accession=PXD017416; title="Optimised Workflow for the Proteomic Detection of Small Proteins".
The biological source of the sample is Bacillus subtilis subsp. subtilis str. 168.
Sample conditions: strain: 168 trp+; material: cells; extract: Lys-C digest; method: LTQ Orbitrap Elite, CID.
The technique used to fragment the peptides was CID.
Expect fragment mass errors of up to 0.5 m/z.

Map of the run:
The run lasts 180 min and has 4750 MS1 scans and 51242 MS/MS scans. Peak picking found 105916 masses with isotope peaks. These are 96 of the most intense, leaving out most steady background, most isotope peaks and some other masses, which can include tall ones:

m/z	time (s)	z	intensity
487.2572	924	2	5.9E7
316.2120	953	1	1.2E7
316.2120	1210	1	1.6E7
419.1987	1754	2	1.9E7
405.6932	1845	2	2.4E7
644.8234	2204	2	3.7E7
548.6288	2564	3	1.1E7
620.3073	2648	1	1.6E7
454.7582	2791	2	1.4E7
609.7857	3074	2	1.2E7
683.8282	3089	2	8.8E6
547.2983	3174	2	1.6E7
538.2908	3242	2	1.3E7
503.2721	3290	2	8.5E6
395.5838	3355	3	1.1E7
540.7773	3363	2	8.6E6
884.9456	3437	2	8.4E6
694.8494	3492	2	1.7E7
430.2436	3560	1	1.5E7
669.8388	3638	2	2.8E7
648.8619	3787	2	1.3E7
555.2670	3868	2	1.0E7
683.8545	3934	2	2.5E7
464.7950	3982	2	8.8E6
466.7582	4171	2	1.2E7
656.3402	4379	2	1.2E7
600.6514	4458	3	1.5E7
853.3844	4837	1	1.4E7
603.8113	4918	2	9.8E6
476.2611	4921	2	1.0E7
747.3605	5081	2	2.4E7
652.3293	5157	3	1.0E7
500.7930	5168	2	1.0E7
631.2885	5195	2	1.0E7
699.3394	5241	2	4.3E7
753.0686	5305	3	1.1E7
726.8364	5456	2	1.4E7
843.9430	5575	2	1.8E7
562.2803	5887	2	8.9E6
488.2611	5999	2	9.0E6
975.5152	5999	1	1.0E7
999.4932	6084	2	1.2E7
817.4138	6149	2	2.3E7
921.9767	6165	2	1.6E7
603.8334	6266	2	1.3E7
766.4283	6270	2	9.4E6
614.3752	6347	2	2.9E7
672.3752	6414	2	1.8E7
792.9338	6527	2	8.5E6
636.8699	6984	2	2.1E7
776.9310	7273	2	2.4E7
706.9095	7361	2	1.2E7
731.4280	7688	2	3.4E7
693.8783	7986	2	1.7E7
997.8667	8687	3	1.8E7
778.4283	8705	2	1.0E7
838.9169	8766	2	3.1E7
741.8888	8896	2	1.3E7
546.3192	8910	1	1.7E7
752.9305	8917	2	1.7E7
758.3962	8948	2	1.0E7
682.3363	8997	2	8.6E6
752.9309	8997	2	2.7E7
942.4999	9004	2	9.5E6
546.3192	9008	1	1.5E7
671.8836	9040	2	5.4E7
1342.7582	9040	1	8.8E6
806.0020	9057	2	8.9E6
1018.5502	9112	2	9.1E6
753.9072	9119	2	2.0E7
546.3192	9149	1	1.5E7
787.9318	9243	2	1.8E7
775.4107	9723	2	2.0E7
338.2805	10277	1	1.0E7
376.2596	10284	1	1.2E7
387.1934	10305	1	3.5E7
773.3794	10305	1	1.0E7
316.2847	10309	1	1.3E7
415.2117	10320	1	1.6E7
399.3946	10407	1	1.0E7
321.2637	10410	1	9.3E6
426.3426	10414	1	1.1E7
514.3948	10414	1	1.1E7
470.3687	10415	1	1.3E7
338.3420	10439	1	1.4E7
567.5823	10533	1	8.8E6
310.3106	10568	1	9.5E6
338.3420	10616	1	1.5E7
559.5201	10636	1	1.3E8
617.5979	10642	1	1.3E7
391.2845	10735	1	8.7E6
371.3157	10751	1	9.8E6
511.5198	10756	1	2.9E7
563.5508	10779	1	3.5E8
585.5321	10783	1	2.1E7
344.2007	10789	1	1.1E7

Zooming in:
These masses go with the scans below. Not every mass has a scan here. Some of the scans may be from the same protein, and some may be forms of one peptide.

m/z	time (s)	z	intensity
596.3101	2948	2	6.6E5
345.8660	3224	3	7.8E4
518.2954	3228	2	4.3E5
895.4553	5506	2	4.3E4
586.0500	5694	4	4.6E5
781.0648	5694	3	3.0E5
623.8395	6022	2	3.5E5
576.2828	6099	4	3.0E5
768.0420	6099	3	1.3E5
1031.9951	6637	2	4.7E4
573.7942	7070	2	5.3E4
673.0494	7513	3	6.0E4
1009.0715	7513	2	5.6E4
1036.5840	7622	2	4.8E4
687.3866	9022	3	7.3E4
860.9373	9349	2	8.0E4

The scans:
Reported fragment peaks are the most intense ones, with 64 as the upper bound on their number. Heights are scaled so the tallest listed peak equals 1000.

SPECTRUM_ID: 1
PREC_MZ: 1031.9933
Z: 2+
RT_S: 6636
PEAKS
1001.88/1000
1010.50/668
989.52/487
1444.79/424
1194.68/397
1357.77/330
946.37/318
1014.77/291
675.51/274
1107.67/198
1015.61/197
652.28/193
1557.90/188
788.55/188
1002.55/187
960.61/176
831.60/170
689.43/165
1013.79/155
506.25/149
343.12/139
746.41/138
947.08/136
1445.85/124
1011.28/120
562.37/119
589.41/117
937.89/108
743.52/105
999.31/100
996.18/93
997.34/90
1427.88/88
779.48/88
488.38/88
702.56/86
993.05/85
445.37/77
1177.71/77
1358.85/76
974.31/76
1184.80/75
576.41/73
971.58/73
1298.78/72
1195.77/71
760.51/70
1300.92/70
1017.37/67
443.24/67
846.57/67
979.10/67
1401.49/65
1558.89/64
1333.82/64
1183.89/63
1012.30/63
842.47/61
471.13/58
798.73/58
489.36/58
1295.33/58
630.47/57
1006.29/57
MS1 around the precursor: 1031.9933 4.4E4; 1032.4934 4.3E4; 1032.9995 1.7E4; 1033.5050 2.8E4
Sequence: [Carbamyl]-QNGYLSYSFEELTNARK
Est. probability: 0.90
Alternatives: n/a
Explained peaks: b3 (343.12); y4 (488.38); b4 (506.25); y5 (589.41); b6-NH3 (689.43); y6 (702.56); y13 2+ (779.48); y7 (831.60); y16 2+ (946.37); y8 (960.61); y9 (1107.67); y10-NH3 (1177.71); y10 (1194.68); y10 iso1 (1195.77); y11 (1357.77); y11 iso1 (1358.85); y12 (1444.79); y12 iso1 (1445.85); y13 (1557.90)

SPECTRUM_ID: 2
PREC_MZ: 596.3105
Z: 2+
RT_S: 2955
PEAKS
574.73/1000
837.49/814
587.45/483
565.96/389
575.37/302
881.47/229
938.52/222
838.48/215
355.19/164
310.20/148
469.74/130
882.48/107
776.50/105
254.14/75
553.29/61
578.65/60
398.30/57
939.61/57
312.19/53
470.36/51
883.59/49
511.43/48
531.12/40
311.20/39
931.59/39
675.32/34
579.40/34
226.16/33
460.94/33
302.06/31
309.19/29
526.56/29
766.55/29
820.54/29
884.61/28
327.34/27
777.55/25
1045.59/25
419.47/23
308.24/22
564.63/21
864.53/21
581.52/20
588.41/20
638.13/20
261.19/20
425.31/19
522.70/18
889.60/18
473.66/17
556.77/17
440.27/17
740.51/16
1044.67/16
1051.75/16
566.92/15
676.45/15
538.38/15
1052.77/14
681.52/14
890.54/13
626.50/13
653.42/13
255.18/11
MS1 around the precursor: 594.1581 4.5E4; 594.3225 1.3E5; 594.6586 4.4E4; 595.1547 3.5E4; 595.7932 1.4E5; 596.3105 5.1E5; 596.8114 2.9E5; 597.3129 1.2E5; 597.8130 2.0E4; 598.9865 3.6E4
Sequence: [Carbamyl]-PLTPNDIHNK
Est. probability: 0.85
Alternatives: n/a
Explained peaks: a2 (226.16); b2 (254.14); a3 (327.34); b3 (355.19); y3 (398.30); y7 2+ (419.47); y8 2+ (469.74); y4 (511.43); y9 2+ (526.56); precursor-H2O 2+ (587.45); a7 (766.55); b7-H2O (776.50); y7-NH3 (820.54); y7 (837.49); y7 iso1 (838.48); b8 (931.59); y8 (938.52); y8 iso1 (939.61); b9 (1045.59)

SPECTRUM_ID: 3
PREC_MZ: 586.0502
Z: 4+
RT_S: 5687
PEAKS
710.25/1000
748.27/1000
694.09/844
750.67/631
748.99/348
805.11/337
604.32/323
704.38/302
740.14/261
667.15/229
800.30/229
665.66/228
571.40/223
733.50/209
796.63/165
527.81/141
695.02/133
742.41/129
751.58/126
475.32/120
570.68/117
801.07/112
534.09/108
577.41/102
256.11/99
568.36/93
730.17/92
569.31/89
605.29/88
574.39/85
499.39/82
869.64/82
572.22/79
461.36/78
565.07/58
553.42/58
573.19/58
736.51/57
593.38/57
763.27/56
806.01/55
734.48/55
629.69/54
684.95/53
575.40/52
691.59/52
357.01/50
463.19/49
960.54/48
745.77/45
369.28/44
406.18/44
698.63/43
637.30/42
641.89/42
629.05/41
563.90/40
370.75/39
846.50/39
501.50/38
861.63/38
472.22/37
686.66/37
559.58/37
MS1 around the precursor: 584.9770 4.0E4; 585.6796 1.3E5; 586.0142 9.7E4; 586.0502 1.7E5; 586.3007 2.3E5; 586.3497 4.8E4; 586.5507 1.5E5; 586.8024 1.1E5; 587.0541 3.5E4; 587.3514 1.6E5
Sequence: VNELDERIGHFANIEETLNK
Est. probability: 0.99
Alternatives: n/a
Explained peaks: y4 (475.32); b13 3+ (499.39); b5-H2O (553.42); b5 (571.40); b5 iso1 (572.22); y5 (604.32); y5 iso1 (605.29); y17 3+ (667.15); b12 2+ (691.59); y18 3+ (710.25); y6 (733.50); y6 iso1 (734.48); y19 3+ or b13 2+ (748.27); b14 2+ (805.11); y7 (846.50); b15 2+ (869.64); y8 (960.54)

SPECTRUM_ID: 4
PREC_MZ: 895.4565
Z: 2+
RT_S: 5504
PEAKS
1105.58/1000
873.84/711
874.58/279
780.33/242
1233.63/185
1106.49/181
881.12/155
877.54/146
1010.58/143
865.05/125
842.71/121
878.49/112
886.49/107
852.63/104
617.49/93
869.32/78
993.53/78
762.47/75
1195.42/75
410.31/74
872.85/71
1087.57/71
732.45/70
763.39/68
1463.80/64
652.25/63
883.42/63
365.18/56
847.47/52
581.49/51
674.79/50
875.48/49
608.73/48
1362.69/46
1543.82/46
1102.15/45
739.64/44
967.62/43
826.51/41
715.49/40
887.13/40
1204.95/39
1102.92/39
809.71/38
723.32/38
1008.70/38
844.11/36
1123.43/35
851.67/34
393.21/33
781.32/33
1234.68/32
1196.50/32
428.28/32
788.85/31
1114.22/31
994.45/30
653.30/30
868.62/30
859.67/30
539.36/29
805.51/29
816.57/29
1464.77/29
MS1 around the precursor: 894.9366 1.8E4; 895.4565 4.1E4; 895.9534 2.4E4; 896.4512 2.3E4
Sequence: [Carbamyl]-GLLTEKPLDQASESMK
Est. probability: 0.85
Alternatives: n/a
Explained peaks: y3 (365.18); b4-H2O (410.31); b4 (428.28); b5-H2O (539.36); y11 2+ (617.49); y6 (652.25); y6 iso1 (653.30); y13 2+ (732.45); y7 (780.33); y7 iso1 (781.32); b8-H2O (877.54); precursor-H2O 2+ (886.49); b9-NH3 (993.53); b9-NH3 iso1 (994.45); b9 (1010.58); y10-H2O (1087.57); y10 (1105.58); y10 iso1 (1106.49); y11 (1233.63); y11 iso1 (1234.68); y12 (1362.69); y13 (1463.80); y13 iso1 (1464.77)

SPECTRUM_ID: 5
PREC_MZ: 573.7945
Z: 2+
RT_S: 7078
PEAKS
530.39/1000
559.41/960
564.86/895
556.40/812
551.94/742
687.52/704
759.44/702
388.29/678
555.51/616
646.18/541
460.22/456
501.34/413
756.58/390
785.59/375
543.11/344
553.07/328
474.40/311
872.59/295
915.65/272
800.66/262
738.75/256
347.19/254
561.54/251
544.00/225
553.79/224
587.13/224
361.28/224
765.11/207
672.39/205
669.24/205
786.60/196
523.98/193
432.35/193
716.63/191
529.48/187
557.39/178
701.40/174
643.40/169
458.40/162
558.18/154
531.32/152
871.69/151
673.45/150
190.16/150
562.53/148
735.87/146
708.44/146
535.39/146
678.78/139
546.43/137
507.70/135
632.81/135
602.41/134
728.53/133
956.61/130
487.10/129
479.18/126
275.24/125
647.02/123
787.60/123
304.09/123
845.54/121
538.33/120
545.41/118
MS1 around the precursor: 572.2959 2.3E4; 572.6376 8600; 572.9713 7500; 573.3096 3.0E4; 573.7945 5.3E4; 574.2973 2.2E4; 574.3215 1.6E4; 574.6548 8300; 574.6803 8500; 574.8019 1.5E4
Sequence: [Carbamyl]-GMDLDAIIQK
Est. probability: 0.85
Alternatives: n/a
Explained peaks: y2 (275.24); b3 (347.19); y3 (388.29); a4 (432.35); y8 2+ (458.40); b4 (460.22); y4 (501.34); y9 2+ (523.98); precursor-H2O 2+ (564.86); b6 (646.18); b6 iso1 (647.02); y6 (687.52); b7 (759.44); y7 (800.66); b8 (872.59); y8 (915.65)

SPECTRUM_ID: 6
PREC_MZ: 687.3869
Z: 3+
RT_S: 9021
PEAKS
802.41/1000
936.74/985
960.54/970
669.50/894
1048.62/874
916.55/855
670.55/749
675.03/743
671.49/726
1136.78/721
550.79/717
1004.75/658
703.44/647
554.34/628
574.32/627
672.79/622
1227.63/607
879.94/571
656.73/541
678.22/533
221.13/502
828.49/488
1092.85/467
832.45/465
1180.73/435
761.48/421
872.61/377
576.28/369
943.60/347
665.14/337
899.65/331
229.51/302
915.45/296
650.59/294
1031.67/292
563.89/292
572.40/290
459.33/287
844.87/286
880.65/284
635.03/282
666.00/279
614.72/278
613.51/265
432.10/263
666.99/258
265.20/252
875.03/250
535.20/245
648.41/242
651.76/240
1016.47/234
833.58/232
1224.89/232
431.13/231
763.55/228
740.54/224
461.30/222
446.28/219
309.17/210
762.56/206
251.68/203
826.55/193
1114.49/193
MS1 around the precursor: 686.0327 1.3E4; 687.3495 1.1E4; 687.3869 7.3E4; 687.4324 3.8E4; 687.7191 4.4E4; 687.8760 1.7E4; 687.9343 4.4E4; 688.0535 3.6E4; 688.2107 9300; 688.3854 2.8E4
Sequence: [Carbamyl]-SLQYLLAQPAVASVITGASK
Est. probability: 0.85
Alternatives: n/a
Explained peaks: y5-NH3 (446.28); b4 (535.20); y12 2+ (550.79); y6 (576.28); y13 2+ or b11 2+ (614.72); b5 (648.41); y14 2+ (650.59); b6 (761.48); y16 2+ (763.55); b7 (832.45); y17 2+ (844.87); y10-NH3 (915.45); b8 (960.54); b11 (1227.63)

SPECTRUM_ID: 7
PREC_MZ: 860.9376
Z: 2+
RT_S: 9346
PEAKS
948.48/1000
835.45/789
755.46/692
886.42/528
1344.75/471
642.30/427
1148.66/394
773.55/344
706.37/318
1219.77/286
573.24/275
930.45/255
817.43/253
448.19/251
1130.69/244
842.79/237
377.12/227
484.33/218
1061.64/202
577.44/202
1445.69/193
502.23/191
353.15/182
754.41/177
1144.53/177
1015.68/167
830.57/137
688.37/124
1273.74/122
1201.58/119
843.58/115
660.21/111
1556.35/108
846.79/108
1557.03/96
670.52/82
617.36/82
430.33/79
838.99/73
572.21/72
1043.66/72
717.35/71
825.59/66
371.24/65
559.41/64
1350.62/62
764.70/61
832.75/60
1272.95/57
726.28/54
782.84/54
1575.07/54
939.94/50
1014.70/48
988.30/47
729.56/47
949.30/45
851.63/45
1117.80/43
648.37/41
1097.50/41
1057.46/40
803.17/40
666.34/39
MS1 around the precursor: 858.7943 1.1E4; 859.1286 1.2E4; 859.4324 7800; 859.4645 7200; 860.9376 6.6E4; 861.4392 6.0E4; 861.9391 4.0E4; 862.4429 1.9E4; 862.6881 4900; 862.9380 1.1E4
Sequence: [Carbamyl]-LLTMASLIEEEATEK
Est. probability: 0.90
Alternatives: n/a
Explained peaks: b3-H2O (353.15); b3 (371.24); y3 (377.12); y4-H2O (430.33); y4 (448.19); b4-H2O (484.33); b4 (502.23); y5-H2O (559.41); b5 (573.24); y5 (577.44); b6-H2O (642.30); b6 (660.21); y6-H2O (688.37); y6 (706.37); y13-H2O 2+ (717.35); b7-H2O (755.46); b7 (773.55); y14 2+ (782.84); y7-H2O (817.43); y7 (835.45); b8 (886.42); y8-H2O (930.45); y8 (948.48); y8 iso1 (949.30); b9 (1015.68); y9-H2O (1043.66); y9 (1061.64); y10-H2O (1130.69); b10 (1144.53); y10 (1148.66); y11-H2O (1201.58); y11 (1219.77); b11 (1273.74); b12 (1344.75); y12 (1350.62); b13 (1445.69)

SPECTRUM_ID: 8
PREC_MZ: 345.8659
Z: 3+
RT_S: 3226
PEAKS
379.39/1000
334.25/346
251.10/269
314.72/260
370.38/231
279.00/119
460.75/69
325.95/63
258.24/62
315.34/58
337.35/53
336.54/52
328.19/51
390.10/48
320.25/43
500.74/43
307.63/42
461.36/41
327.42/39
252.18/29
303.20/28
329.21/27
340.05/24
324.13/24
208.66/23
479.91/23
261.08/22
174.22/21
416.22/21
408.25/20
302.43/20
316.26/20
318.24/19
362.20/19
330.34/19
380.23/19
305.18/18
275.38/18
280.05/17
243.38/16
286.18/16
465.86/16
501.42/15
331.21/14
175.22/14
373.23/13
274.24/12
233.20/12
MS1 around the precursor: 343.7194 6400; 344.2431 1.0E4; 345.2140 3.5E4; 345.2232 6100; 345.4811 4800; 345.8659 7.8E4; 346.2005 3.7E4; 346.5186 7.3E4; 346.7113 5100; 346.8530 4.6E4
Sequence: DYEIVLRK
Est. probability: 0.99
Alternatives: n/a
Explained peaks: a2 (251.10); b2 (279.00); y2 (303.20); y5 2+ (314.72); y6-H2O 2+ (370.38); y6 2+ (379.39); b3 (408.25); y3 (416.22)

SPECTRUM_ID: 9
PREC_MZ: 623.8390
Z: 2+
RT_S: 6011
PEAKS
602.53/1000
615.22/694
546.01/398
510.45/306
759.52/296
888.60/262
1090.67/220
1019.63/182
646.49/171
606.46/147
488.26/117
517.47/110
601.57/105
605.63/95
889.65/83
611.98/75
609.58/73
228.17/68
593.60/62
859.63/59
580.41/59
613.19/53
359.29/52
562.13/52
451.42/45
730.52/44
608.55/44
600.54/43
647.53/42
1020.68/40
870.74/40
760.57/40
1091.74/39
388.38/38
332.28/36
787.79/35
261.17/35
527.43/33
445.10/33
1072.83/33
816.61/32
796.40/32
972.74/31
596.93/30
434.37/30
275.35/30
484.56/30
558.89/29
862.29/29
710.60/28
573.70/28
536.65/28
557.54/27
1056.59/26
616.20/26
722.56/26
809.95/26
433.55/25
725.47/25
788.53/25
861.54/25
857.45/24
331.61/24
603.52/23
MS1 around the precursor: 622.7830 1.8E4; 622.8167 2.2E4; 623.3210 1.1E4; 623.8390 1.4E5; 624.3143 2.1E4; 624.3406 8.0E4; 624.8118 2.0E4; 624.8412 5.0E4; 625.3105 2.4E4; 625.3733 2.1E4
Sequence: [Carbamyl]-IAMEIEELKK
Est. probability: 0.90
Alternatives: n/a
Explained peaks: b2 (228.17); y2 (275.35); b3 (359.29); y3 (388.38); b4 (488.26); y8 2+ (510.45); y4 (517.47); y9 2+ (546.01); b5 (601.57); precursor-H2O 2+ (615.22); y5 (646.49); y5 iso1 (647.53); b6 (730.52); y6 (759.52); y6 iso1 (760.57); y7 (888.60); y7 iso1 (889.65); y8 (1019.63); y8 iso1 (1020.68); y9 (1090.67); y9 iso1 (1091.74)

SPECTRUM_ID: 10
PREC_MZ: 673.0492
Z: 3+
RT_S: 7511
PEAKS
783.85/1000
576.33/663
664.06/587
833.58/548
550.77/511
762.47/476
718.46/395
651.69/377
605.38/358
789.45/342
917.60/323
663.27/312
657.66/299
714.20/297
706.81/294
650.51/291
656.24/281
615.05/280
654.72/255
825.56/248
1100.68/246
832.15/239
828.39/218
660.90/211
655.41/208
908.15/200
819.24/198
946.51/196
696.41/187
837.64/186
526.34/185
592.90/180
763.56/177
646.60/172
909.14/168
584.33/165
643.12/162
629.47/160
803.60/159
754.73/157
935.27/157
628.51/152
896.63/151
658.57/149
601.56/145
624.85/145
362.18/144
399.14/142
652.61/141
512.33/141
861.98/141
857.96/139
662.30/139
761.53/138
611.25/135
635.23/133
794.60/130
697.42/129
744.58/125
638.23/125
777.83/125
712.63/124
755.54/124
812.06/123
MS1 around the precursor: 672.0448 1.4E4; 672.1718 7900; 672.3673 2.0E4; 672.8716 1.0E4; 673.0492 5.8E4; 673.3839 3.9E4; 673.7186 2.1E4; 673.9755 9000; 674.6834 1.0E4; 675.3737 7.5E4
Compared with scan 6, the neutral mass is about 43.01 Da lighter. Shared peaks include scan 6's y6, y12 2+ and y14 2+. Shifted by that mass: that scan's b5 to 605.38, b6 to 718.46, b7 to 789.45, b8 to 917.60.
Sequence: SLQYLLAQPAVASVITGASK
Est. probability: 0.99
Alternatives: n/a
Explained peaks: y4 (362.18); y12 2+ (550.77); y6 (576.33); b11 2+ (592.90); b5 (605.38); y13 2+ (615.05); b12 2+ (628.51); y14 2+ (650.51); b14-H2O 2+ (712.63); b6 (718.46); a7 (761.53); y8 (762.47); b7 (789.45); y9 (833.58); b8 (917.60); y12 (1100.68)

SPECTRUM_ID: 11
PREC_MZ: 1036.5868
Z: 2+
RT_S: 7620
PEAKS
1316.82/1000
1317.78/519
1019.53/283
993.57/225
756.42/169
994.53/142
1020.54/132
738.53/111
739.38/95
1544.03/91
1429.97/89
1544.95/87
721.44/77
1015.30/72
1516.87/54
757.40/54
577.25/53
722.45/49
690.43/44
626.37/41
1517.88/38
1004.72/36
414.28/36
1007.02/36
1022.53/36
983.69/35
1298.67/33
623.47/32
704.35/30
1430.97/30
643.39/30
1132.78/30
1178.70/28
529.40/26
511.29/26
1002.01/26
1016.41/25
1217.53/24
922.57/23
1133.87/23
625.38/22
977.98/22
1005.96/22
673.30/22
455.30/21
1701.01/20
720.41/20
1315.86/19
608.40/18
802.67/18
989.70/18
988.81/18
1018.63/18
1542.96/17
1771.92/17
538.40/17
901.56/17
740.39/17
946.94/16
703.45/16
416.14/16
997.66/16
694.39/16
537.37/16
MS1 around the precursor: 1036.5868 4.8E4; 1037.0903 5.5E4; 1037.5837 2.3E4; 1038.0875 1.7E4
Sequence: TTVNINIPSGSSVSAIASILK
Est. probability: 0.90
Alternatives: n/a
Explained peaks: b5-H2O (511.29); b5 (529.40); b6-H2O (625.38); b6-NH3 (626.37); b6 (643.39); b7-H2O (738.53); b7 (756.42); b7 iso1 (757.40); y8 (802.67); b9-H2O (922.57); b10 (997.66); y12 (1132.78); y12 iso1 (1133.87); y14-H2O (1298.67); y14 (1316.82); y14 iso1 (1317.78); y15 (1429.97); y15 iso1 (1430.97); y16 (1544.03); y16 iso1 (1544.95)

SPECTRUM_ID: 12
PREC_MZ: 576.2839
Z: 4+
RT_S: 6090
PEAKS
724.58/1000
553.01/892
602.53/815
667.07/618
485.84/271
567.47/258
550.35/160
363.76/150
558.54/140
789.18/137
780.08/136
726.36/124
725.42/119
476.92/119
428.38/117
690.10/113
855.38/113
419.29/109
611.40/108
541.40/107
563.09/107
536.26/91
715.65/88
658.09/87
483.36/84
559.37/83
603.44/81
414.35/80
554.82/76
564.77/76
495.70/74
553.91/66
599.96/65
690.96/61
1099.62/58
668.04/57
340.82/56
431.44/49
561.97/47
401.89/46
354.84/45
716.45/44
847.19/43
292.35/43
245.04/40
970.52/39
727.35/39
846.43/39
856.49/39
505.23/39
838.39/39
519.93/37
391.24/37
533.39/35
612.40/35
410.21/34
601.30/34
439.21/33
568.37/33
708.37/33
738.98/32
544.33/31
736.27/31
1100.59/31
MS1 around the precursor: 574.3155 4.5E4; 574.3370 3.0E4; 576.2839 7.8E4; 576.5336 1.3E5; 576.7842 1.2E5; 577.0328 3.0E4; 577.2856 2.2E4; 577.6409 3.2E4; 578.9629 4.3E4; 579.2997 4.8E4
Sequence: SFRGYDEDEVNEFLAQVRK
Est. probability: 0.99
Alternatives: n/a
Explained peaks: b6 2+ (363.76); b3 (391.24); b7 2+ (428.38); y12 3+ (483.36); b8 2+ (485.84); b9-H2O 2+ (541.40); b9 2+ (550.35); y9 2+ (553.01); b10 2+ (599.96); y5 (601.30); y10 2+ (602.53); b5 (611.40); b5 iso1 (612.40); y11-H2O 2+ (658.09); y11 2+ (667.07); y17 3+ (690.10); b6-H2O (708.37); y12-H2O 2+ (715.65); y12 2+ (724.58); b6 (726.36); b6 iso1 (727.35); y13-H2O 2+ (780.08); y13 2+ (789.18); b7-NH3 (838.39); y14 2+ (846.43); b7 (855.38); b7 iso1 (856.49); b8 (970.52)

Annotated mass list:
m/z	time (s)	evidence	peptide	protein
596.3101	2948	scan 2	[Carbamyl]-PLTPNDIHNK	divIVA
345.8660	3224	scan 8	DYEIVLRK	divIVA
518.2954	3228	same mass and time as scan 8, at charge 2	DYEIVLRK	divIVA
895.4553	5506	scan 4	[Carbamyl]-GLLTEKPLDQASESMK	yqkF
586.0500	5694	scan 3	VNELDERIGHFANIEETLNK	divIVA
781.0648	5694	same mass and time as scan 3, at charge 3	VNELDERIGHFANIEETLNK	divIVA
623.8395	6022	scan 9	[Carbamyl]-IAMEIEELKK	divIVA
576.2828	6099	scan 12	SFRGYDEDEVNEFLAQVRK	divIVA
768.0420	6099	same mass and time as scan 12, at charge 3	SFRGYDEDEVNEFLAQVRK	divIVA
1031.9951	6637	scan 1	[Carbamyl]-QNGYLSYSFEELTNARK	yqkF
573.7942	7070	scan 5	[Carbamyl]-GMDLDAIIQK	mltG
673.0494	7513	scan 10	SLQYLLAQPAVASVITGASK	yqkF
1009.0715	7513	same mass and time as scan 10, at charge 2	SLQYLLAQPAVASVITGASK	yqkF
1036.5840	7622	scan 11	TTVNINIPSGSSVSAIASILK	mltG
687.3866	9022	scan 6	[Carbamyl]-SLQYLLAQPAVASVITGASK	yqkF
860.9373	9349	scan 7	[Carbamyl]-LLTMASLIEEEATEK	mltG

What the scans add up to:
- Scans 1, 4, 6 and 10: 3 peptides of Uncharacterized oxidoreductase YqkF (yqkF, P54569). These scans cover residues 202-234 and 249-268 of its 306 residues.
- Scans 2, 3, 8, 9 and 12: 5 peptides of Septum site-determining protein DivIVA (divIVA, P71021). These scans cover residues 2-11, 16-42, 50-69 and 114-123 of its 164 residues.
- Scans 5, 7 and 11: 3 peptides of Endolytic murein transglycosylase (mltG, O34758). These scans cover residues 48-68, 101-110 and 232-246 of its 360 residues.